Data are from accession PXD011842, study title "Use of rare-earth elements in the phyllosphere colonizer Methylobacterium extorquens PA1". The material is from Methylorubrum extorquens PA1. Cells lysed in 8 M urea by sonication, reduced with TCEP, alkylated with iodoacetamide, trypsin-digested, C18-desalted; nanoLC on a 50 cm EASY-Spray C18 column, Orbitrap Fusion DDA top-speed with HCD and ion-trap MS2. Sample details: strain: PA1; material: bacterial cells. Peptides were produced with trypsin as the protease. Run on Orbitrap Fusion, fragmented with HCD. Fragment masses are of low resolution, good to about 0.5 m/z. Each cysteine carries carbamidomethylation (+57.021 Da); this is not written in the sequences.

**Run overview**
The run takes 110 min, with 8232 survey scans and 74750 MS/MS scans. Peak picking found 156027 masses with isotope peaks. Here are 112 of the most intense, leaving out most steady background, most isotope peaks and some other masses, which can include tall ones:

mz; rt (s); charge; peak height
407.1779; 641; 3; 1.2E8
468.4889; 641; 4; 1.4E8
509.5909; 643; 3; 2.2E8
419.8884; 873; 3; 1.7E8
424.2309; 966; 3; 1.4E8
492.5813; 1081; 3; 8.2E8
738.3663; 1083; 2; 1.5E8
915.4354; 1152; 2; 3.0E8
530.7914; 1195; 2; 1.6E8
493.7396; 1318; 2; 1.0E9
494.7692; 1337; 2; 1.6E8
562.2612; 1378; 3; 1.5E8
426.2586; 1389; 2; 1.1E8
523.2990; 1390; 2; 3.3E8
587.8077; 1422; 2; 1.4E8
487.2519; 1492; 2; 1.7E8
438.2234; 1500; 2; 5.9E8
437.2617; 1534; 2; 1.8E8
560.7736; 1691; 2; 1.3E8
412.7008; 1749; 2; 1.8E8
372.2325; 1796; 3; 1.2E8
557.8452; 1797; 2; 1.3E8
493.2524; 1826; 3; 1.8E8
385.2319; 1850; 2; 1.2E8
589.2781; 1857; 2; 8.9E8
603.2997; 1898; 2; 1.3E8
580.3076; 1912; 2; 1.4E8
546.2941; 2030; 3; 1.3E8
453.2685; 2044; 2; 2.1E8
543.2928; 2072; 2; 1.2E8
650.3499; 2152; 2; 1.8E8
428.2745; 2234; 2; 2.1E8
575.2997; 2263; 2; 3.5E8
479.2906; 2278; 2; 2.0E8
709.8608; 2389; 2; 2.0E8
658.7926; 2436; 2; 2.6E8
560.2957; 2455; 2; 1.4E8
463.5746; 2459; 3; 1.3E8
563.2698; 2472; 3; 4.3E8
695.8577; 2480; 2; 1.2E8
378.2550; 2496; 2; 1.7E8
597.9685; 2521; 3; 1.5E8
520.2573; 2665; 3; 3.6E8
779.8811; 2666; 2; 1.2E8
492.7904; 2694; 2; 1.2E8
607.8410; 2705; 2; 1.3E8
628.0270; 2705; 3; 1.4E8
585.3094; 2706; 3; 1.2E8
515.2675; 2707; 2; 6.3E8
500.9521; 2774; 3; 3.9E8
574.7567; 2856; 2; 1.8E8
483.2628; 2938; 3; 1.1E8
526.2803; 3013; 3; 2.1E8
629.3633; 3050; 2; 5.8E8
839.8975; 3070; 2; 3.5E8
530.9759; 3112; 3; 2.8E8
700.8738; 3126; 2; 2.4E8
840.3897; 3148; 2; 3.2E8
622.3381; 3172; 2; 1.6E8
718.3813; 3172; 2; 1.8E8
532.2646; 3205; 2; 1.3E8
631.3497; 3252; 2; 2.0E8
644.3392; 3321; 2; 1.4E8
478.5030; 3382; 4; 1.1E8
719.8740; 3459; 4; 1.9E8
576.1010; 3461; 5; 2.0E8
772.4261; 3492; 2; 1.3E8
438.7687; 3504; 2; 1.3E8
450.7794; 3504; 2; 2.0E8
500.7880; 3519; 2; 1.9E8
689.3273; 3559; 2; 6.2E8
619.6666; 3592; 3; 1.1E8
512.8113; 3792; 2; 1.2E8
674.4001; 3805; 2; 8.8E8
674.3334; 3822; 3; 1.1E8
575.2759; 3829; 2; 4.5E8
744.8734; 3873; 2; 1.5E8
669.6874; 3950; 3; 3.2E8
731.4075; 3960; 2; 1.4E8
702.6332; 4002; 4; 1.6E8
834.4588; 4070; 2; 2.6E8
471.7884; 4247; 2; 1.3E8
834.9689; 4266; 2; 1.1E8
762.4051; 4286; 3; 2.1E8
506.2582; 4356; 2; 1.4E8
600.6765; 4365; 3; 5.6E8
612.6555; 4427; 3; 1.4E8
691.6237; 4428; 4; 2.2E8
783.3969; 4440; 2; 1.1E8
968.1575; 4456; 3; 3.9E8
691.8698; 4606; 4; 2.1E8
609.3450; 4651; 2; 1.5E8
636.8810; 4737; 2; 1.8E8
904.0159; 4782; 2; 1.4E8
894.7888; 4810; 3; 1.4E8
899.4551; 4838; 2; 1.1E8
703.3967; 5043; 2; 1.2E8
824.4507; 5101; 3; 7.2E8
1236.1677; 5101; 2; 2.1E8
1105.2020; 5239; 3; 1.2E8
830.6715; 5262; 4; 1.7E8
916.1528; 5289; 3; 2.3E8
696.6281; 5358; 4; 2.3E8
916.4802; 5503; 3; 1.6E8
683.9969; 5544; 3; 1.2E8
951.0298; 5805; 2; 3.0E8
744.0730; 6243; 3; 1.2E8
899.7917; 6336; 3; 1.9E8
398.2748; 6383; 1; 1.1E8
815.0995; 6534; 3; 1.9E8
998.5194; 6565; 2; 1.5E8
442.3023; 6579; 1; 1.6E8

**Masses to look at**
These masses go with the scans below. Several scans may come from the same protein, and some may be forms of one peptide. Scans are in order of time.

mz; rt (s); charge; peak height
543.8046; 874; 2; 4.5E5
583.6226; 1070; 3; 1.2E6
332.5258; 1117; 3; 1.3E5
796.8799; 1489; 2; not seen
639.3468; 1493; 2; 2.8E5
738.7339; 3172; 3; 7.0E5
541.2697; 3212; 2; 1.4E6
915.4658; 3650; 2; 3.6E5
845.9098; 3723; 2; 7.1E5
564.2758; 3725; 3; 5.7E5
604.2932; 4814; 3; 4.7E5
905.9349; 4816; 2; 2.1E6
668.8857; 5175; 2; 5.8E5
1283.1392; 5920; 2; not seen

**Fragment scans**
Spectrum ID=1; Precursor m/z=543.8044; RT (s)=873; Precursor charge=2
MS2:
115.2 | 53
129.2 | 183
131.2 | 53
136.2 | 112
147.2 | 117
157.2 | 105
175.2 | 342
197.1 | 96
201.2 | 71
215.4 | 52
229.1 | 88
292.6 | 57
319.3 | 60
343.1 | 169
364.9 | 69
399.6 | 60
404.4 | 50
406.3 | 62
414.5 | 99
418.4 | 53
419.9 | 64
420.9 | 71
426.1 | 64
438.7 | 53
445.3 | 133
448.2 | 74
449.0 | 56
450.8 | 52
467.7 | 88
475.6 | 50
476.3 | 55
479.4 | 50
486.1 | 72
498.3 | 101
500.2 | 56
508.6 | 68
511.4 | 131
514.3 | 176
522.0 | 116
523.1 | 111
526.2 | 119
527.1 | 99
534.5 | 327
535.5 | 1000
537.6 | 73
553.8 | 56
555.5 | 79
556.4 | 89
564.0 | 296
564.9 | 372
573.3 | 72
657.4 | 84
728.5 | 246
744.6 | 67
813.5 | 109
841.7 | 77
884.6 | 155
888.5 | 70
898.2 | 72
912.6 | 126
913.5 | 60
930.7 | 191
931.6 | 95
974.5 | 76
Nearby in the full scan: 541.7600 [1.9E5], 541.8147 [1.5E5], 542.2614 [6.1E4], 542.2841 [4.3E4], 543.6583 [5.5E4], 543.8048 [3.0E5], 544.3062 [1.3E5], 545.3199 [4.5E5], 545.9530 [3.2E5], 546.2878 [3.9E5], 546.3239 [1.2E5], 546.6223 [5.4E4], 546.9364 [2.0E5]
Assigned peaks: y1 (175.2), y8 (744.6), y10 (930.7), b4 (414.5), b7 (657.4), b8 (728.5), b9 (841.7), b10 (912.6), y1-H2O (157.2), b2-NH3 (197.1), a1 (129.2), a9 (813.5), a10 (884.6), precursor-H2O^2 (534.5), y10 iso1 (931.6)
Sequence: RGEASGVALAR
Estimated confidence: 0.99
Also possible: none
From: Malonyl-CoA decarboxylase (KEC54_27010, A0AAX3WGS2, Methylorubrum extorquens)

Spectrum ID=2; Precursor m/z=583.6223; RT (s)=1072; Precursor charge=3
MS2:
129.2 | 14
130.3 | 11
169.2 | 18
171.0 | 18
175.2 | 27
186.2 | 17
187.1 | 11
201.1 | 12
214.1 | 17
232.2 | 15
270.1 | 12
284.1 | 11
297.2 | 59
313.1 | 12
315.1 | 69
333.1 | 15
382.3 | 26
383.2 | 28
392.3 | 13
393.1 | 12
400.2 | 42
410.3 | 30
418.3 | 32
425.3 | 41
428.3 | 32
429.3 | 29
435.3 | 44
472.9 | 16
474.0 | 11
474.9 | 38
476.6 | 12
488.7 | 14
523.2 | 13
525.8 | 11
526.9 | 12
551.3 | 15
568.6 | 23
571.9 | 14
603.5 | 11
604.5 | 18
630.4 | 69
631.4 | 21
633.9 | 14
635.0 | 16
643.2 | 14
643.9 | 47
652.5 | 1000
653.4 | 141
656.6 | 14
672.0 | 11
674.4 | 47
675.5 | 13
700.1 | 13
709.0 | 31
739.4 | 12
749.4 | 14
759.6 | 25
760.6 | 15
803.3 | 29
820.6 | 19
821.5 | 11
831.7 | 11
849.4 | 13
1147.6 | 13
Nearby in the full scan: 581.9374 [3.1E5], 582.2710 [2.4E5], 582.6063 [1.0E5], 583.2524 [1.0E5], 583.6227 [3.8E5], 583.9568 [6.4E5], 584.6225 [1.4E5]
Assigned peaks: y1 (175.2), y7 (674.4), y12^2 (568.6), y14^2 (652.5), y14^3 (435.3), y15^2 (709.0), y16^2 (759.6), b4-H2O (315.1), y7 iso1 (675.5)
Sequence: SGSTIPATSGTDGTAGGRR
Estimated confidence: 0.99
Also possible: none
From: Uncharacterized protein (BK022_09565, A0A1S1P1J1, Methylorubrum extorquens)

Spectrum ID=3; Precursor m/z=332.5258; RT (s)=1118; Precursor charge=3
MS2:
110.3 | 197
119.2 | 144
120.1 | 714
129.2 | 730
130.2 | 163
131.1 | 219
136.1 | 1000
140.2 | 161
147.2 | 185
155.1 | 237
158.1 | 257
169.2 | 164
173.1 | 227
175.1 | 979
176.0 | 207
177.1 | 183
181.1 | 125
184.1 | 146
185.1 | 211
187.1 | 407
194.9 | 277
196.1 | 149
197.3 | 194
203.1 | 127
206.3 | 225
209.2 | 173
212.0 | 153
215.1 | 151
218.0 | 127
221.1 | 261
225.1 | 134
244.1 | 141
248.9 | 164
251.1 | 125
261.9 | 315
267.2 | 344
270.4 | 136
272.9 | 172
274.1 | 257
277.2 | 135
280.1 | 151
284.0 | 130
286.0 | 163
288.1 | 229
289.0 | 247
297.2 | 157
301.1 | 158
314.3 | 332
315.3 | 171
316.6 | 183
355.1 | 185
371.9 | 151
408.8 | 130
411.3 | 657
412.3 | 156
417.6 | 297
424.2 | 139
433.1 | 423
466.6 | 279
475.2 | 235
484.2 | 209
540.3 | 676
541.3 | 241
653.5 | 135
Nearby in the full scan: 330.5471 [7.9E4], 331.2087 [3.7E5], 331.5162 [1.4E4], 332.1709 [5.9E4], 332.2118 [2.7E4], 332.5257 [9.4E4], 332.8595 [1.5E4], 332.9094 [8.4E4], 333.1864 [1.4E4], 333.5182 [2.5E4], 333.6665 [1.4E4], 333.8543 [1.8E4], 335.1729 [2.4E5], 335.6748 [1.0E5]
Assigned peaks: y1 (175.1), y2 (274.1), y3 (411.3), y4 (540.3), y3 iso1 (412.3), y4 iso1 (541.3)
Sequence: LQTLEHVR
Estimated confidence: 0.50
Also possible: none
From: Biotin synthase (bioB, A9W8M8, Methylorubrum extorquens), if the peptide is right

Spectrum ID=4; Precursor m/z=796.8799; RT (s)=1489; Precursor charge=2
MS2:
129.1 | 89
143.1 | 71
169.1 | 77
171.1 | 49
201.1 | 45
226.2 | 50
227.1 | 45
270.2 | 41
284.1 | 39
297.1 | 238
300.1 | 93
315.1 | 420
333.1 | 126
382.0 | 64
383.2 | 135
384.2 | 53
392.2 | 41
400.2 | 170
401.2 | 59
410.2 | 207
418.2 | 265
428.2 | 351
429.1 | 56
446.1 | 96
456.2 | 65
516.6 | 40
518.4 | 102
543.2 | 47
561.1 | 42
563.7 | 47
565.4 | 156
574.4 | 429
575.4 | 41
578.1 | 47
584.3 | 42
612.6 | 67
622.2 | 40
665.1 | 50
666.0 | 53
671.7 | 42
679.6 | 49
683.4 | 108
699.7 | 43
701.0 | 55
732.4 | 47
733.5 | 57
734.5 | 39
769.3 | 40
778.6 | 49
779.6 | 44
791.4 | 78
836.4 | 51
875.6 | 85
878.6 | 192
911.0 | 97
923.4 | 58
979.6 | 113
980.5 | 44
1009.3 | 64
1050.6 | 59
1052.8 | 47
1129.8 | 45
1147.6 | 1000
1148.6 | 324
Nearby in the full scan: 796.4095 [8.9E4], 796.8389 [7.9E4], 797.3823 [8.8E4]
Assigned peaks: y6 (518.4), y9 (791.4), y10 (878.6), y11 (979.6), y12 (1050.6), y13 (1147.6), y13^2 (574.4), b4 (333.1), b5 (446.1), b6 (543.2), y13-H2O^2 (565.4), b4-H2O (315.1), b5-H2O (428.2), a5 (418.2), b5-H2O iso1 (429.1), y11 iso1 (980.5), y13 iso1 (1148.6)
Sequence: SGSTIPATSGTDGTAGGR
Estimated confidence: 0.90
Also possible: none
From: Uncharacterized protein (BK022_09565, A0A1S1P1J1, Methylorubrum extorquens)

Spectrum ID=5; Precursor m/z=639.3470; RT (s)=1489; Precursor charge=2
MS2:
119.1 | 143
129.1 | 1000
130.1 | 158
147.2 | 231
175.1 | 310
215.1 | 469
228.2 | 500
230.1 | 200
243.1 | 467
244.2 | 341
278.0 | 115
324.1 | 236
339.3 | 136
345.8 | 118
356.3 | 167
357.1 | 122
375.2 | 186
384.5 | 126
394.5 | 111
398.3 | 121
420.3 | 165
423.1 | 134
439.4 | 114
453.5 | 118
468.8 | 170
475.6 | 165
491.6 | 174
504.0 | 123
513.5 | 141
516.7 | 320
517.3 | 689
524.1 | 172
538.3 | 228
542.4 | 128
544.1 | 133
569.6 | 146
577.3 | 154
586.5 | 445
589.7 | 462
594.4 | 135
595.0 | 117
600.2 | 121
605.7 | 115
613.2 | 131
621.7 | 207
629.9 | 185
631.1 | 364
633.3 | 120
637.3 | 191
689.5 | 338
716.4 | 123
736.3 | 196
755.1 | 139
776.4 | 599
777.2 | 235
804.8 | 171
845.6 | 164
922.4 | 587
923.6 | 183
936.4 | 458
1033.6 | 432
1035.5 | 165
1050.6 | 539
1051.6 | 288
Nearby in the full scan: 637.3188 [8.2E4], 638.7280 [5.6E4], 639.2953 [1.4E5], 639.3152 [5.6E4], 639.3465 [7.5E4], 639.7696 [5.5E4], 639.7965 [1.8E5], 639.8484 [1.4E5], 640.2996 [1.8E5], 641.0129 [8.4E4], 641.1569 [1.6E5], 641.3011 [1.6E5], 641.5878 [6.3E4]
Assigned peaks: y1 (175.1), y4 (538.3), y5 (637.3), y6 (736.3), y8 (922.4), y9 (1050.6), y10^2 (589.7), b2 (228.2), b3 (356.3), b5 (542.4), y9 iso1 (1051.6)
Sequence: VKQGEVVFSER
Estimated confidence: 0.99
Also possible: none
From: CreA family protein (TK0001_0454, A0A2N9AI80, Methylorubrum extorquens)

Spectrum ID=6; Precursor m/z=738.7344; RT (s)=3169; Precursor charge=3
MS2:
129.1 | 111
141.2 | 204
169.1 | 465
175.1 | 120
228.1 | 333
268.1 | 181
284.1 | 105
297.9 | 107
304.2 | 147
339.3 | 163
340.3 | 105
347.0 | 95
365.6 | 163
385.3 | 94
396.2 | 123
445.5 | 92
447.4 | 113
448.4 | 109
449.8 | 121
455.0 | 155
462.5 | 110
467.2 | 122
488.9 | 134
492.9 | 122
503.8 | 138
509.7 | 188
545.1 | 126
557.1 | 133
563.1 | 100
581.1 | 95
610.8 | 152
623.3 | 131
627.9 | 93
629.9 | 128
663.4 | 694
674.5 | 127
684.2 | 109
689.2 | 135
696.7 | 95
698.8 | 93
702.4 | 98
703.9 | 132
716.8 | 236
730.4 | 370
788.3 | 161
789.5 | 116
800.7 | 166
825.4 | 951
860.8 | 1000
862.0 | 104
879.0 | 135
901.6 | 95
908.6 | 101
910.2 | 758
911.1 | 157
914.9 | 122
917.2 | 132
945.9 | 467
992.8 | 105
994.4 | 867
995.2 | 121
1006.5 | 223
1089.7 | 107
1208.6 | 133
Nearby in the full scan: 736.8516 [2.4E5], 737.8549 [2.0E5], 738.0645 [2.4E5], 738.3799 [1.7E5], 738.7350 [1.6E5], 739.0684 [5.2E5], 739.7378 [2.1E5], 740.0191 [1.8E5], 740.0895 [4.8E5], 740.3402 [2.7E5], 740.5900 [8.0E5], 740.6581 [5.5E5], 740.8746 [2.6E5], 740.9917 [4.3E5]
Assigned peaks: y1 (175.1), y2 (304.2), y6 (730.4), y8^2 (449.8), y15^2 (825.4), y16^2 (860.8), y17^2 (910.2), y18^2 (945.9), y19^2 (994.4), b2 (129.1), b3 (228.1), b5 (396.2), b8 (663.4), b13^2 (623.3)
Sequence: GAVPAVAPERPISAPAPSIEER
Estimated confidence: 0.99
Also possible: none
From: DUF2339 domain-containing protein (KEC54_23530, A0AAX3WD99, Methylorubrum extorquens)

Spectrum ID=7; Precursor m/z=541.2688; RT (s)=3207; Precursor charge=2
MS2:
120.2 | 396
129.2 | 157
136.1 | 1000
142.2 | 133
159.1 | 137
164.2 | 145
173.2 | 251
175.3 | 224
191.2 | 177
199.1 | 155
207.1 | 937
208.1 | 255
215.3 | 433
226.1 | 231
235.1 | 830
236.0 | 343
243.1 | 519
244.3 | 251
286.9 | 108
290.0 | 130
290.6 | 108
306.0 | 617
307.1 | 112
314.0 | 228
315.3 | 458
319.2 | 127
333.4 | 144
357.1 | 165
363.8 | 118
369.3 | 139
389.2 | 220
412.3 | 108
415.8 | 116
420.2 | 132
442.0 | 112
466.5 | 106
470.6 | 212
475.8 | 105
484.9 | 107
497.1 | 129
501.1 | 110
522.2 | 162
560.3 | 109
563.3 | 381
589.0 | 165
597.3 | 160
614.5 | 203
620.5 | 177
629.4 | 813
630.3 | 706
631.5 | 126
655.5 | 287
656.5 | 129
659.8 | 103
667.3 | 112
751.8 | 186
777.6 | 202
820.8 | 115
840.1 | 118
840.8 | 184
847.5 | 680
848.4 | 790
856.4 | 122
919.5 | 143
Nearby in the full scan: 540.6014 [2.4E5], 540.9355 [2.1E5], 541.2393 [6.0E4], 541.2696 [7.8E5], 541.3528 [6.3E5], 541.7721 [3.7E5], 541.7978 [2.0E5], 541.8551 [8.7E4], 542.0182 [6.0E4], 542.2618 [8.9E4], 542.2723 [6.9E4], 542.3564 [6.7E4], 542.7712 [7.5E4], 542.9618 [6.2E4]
Assigned peaks: y1 (175.3), y2 (290.0), y5 (629.4), y5^2 (315.3), y7 (847.5), b2 (235.1), b3 (306.0), a2 (207.1), imm F (120.2)
Sequence: YAAFPLEDR
Estimated confidence: 0.90
Also possible: none
From: Malonyl-CoA decarboxylase (KEC54_27010, A0AAX3WGS2, Methylorubrum extorquens)

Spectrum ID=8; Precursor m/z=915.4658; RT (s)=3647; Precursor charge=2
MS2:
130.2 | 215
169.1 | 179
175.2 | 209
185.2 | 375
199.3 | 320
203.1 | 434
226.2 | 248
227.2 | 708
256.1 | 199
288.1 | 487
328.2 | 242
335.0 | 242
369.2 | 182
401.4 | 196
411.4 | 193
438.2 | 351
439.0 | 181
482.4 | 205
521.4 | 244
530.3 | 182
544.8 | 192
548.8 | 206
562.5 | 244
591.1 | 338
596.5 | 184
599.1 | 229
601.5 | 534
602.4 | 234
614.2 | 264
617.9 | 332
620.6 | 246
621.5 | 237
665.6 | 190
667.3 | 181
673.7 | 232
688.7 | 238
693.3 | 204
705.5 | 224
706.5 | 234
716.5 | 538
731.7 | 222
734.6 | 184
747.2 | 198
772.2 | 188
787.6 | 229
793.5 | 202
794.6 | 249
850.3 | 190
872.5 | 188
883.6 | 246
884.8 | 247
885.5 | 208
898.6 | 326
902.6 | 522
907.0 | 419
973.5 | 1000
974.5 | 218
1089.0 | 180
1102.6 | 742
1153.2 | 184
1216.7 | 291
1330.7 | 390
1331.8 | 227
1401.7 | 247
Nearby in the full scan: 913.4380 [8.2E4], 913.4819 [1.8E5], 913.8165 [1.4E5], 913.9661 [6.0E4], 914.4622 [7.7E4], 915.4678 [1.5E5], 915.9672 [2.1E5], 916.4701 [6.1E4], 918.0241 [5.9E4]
Assigned peaks: y1 (175.2), y2 (288.1), y3 (401.4), y4 (530.3), y5 (601.5), y6 (716.5), y7 (787.6), y8 (902.6), y9 (973.5), y10 (1102.6), y11 (1216.7), y12 (1330.7), y13 (1401.7), b2 (227.2), b3 (328.2), y8-NH3 (885.5), b4-H2O (411.4), b5-H2O (482.4), b6-H2O (596.5), a2 (199.3), y5 iso1 (602.4), y9 iso1 (974.5), y12 iso1 (1331.8)
Sequence: LLTTANNEADADAELLR
Estimated confidence: 0.99
Also possible: none
From: Biotin synthase (bioB, A9W8M8, Methylorubrum extorquens)

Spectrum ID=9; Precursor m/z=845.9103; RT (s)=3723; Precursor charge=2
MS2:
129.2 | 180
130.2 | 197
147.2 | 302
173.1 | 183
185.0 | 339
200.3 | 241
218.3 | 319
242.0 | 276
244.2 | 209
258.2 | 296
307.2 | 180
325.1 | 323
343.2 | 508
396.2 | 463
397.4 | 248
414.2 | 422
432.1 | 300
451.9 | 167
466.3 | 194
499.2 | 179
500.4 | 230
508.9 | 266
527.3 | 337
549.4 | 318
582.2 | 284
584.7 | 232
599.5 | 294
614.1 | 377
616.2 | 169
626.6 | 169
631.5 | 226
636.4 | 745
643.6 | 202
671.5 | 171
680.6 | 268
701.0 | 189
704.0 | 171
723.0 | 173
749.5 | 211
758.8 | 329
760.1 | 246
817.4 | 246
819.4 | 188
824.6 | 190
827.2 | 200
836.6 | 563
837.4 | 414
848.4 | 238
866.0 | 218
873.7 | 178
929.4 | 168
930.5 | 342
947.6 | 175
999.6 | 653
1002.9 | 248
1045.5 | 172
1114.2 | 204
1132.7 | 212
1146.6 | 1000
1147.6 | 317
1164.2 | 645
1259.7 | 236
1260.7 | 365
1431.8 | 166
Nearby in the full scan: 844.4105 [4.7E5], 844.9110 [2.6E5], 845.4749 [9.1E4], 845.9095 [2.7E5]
Assigned peaks: y1 (147.2), y4 (549.4), y5 (636.4), y6 (749.5), y7 (836.6), y8 (999.6), y8^2 (500.4), y9 (1146.6), y10 (1259.7), y12 (1431.8), y1-H2O (129.2), y1-NH3 (130.2), y2-NH3 (258.2), b4-H2O (343.2), b5-H2O (414.2), b6-H2O (527.3), y9 iso1 (1147.6)
Sequence: SATTAIFYSISNCQK
Estimated confidence: 0.99
Also possible: none
From: Malonyl-CoA decarboxylase (KEC54_27010, A0AAX3WGS2, Methylorubrum extorquens)

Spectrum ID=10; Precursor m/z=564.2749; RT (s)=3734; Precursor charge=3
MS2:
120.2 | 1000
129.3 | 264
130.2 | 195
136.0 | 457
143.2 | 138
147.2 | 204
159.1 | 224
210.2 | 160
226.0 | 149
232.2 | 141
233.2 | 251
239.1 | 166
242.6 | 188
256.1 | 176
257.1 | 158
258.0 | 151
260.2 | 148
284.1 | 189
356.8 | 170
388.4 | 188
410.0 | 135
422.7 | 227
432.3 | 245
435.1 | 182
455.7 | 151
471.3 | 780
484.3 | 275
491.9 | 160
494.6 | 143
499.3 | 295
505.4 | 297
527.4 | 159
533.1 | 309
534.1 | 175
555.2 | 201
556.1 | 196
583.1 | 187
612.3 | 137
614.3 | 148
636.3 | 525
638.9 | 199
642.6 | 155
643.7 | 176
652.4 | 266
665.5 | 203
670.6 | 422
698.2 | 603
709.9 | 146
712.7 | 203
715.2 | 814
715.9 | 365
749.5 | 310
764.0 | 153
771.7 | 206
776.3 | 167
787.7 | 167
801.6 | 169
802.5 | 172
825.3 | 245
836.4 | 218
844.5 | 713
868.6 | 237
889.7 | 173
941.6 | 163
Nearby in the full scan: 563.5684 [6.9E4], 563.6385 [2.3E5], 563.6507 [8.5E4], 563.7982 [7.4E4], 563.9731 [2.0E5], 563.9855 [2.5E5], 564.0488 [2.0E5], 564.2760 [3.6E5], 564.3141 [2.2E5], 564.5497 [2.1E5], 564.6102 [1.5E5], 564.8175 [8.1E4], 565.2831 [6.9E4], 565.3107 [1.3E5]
Same neutral mass as scan 9, in a different charge state and at about the same time. Recurring here: scan 9's y1, y5, y6 and y7.
Assigned peaks: y1 (147.2), y3 (435.1), y5 (636.3), y6 (749.5), y7 (836.4), y14^2 (802.5), b2 (159.1), b3 (260.2), b5 (432.3), b14-H2O^2 (764.0), a3 (232.2), imm F (120.2), imm Y (136.0)
Sequence: SATTAIFYSISNCQK
Estimated confidence: 0.99
Also possible: none
From: Malonyl-CoA decarboxylase (KEC54_27010, A0AAX3WGS2, Methylorubrum extorquens)

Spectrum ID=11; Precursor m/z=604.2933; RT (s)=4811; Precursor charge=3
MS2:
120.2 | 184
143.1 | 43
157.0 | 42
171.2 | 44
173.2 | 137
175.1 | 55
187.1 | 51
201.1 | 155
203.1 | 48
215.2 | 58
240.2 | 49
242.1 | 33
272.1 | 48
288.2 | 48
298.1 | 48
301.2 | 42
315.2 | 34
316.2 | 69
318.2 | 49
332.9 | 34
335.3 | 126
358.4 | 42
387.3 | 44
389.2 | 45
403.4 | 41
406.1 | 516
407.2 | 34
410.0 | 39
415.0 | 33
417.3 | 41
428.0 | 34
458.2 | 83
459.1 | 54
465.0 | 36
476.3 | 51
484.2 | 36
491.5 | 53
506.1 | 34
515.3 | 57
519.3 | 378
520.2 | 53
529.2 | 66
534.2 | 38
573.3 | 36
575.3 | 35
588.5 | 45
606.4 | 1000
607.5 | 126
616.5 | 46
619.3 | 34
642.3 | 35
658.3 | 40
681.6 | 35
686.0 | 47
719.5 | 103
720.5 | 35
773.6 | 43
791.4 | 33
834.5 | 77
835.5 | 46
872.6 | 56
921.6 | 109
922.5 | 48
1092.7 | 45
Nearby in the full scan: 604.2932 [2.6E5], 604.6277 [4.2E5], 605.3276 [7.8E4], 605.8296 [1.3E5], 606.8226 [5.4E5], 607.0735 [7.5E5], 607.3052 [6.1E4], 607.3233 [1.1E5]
Assigned peaks: y1 (175.1), y2 (335.3), y3 (406.1), y4 (519.3), y5 (606.4), y6 (719.5), y7 (834.5), y8 (921.6), b5 (476.3), b8 (791.4), b11 (1092.7), y2-NH3 (318.2), y3-NH3 (389.2), b3-H2O (288.2), b5-H2O (458.2), imm F (120.2), y3 iso1 (407.2), y4 iso1 (520.2), y5 iso1 (607.5), y6 iso1 (720.5), y7 iso1 (835.5), y8 iso1 (922.5)
Sequence: GTFGLAEDVSDISLACR
Estimated confidence: 0.99
Also possible: none
From: CreA family protein (TK0001_0454, A0A2N9AI80, Methylorubrum extorquens)

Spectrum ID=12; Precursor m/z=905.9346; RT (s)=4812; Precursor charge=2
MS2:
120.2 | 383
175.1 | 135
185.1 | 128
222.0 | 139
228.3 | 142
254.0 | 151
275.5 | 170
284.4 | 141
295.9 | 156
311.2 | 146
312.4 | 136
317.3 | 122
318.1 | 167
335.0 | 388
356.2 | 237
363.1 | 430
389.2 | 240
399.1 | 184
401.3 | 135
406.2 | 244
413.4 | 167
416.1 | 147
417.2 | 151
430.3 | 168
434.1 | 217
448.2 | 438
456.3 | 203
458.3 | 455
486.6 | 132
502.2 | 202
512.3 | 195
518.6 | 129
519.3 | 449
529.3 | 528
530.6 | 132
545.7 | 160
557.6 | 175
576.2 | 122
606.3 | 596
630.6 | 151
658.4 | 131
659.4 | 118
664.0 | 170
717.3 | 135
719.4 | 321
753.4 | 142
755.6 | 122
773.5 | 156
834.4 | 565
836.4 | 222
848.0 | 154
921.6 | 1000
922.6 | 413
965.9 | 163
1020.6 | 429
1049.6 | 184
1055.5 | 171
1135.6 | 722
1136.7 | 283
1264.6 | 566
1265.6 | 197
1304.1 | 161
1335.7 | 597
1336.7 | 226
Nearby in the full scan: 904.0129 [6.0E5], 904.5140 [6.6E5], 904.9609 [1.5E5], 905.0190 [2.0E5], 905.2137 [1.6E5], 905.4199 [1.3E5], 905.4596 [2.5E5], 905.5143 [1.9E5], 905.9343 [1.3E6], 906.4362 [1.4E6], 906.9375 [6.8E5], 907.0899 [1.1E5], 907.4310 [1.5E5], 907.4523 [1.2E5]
The same neutral mass as scan 11, at another charge and at about the same time. The peaks in common include scan 11's y1, y2, y3, y4, y5, y6, y7 and y8.
Assigned peaks: y1 (175.1), y2 (335.0), y3 (406.2), y4 (519.3), y5 (606.3), y6 (719.4), y7 (834.4), y8 (921.6), y9 (1020.6), y10 (1135.6), y11 (1264.6), y12 (1335.7), y14^2 (753.4), b4 (363.1), y2-NH3 (318.1), y3-NH3 (389.2), b5-H2O (458.3), b6-H2O (529.3), b7-H2O (658.4), b8-H2O (773.5), imm F (120.2), y8 iso1 (922.6), y10 iso1 (1136.7), y11 iso1 (1265.6), y12 iso1 (1336.7)
Sequence: GTFGLAEDVSDISLACR
Estimated confidence: 0.99
Also possible: none
From: CreA family protein (TK0001_0454, A0A2N9AI80, Methylorubrum extorquens)

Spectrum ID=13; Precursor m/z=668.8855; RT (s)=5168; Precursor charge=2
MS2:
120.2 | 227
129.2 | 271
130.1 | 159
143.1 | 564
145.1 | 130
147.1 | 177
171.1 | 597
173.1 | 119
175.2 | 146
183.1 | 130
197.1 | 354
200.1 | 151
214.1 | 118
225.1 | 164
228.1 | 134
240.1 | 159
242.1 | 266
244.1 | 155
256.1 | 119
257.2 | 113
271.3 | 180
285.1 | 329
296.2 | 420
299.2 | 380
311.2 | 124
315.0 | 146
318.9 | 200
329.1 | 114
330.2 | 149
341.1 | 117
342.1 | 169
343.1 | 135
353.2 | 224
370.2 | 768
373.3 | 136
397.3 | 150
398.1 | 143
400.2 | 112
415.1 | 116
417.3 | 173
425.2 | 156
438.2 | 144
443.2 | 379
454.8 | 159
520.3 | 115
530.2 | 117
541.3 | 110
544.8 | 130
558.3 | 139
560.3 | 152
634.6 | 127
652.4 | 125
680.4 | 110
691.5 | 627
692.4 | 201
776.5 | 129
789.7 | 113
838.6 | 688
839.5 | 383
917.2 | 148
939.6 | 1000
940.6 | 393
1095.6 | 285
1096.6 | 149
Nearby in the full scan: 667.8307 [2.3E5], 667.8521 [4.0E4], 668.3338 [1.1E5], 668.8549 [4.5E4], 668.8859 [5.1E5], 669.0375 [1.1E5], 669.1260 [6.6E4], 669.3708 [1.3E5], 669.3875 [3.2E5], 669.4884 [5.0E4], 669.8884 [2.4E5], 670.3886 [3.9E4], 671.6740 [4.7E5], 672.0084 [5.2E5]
Assigned peaks: y1 (147.1), y3 (373.3), y4 (520.3), y5 (634.6), y6 (691.5), y7 (838.6), y8 (939.6), y10 (1095.6), b2 (171.1), b3 (242.1), b4 (299.2), y1-H2O (129.2), a2 (143.1), a4 (271.3), imm F (120.2), y6 iso1 (692.4), y7 iso1 (839.5), y8 iso1 (940.6), y10 iso1 (1096.6)
Sequence: GLAGVTFGNFLIK
Estimated confidence: 0.99
Also possible: none
From: Malonyl-CoA decarboxylase (KEC54_27010, A0AAX3WGS2, Methylorubrum extorquens)

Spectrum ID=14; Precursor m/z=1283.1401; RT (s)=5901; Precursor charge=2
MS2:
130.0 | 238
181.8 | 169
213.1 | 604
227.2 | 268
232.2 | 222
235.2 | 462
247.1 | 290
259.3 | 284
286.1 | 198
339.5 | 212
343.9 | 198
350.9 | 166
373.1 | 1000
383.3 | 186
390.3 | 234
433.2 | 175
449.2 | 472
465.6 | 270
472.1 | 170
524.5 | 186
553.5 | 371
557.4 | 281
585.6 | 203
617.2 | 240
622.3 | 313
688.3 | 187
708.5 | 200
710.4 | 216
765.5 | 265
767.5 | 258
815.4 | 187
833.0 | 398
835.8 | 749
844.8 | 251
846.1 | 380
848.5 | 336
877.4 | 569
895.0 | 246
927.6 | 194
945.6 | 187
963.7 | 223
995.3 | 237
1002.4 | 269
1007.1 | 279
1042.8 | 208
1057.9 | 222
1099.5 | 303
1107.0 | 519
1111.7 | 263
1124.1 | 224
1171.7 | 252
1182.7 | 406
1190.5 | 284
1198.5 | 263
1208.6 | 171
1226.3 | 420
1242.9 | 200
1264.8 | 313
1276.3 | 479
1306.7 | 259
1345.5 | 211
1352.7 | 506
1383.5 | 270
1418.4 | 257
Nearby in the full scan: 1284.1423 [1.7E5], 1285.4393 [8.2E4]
Assigned peaks: y3 (373.1), y6 (765.5), y8 (1111.7), y9 (1182.7), y11 (1352.7), y15^2 (846.1), b2 (213.1), b14 (1383.5), y1-NH3 (130.0), a6 (617.2)
Sequence: LVVYGIDDPAVAGIACWYTQPEK
Estimated confidence: 0.90
Also possible: none
From: CreA family protein (TK0001_0454, A0A2N9AI80, Methylorubrum extorquens)

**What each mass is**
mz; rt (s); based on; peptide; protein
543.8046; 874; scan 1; RGEASGVALAR; Malonyl-CoA decarboxylase (A0AAX3WGS2)
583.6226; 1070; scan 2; SGSTIPATSGTDGTAGGRR; Uncharacterized protein (A0A1S1P1J1)
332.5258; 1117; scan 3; LQTLEHVR (only a guess); bioB, if the peptide is right
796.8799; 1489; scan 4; SGSTIPATSGTDGTAGGR; Uncharacterized protein (A0A1S1P1J1)
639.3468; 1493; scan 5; VKQGEVVFSER; CreA family protein (A0A2N9AI80)
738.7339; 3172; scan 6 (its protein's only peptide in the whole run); GAVPAVAPERPISAPAPSIEER; DUF2339 domain-containing protein (A0AAX3WD99) (rests on one peptide)
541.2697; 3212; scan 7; YAAFPLEDR; Malonyl-CoA decarboxylase (A0AAX3WGS2)
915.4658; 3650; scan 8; LLTTANNEADADAELLR; bioB
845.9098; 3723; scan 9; SATTAIFYSISNCQK; Malonyl-CoA decarboxylase (A0AAX3WGS2)
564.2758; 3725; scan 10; SATTAIFYSISNCQK; Malonyl-CoA decarboxylase (A0AAX3WGS2)
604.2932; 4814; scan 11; GTFGLAEDVSDISLACR; CreA family protein (A0A2N9AI80)
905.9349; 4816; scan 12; GTFGLAEDVSDISLACR; CreA family protein (A0A2N9AI80)
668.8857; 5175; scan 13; GLAGVTFGNFLIK; Malonyl-CoA decarboxylase (A0AAX3WGS2)
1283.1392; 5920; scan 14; LVVYGIDDPAVAGIACWYTQPEK; CreA family protein (A0A2N9AI80)

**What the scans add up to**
- Scans 1, 7, 9, 10 and 13: 4 peptides of Malonyl-CoA decarboxylase (KEC54_27010, A0AAX3WGS2, Methylorubrum extorquens). These scans cover residues 49-59, 65-73 and 268-295 of its 469 residues.
- Scans 2 and 4: 2 peptides of Uncharacterized protein (BK022_09565, A0A1S1P1J1, Methylorubrum extorquens). These scans cover residues 46-64 of its 67 residues.
- Scans 5, 11, 12 and 14: 3 peptides of CreA family protein (TK0001_0454, A0A2N9AI80, Methylorubrum extorquens). These scans cover residues 60-82, 87-103 and 114-124 of its 184 residues.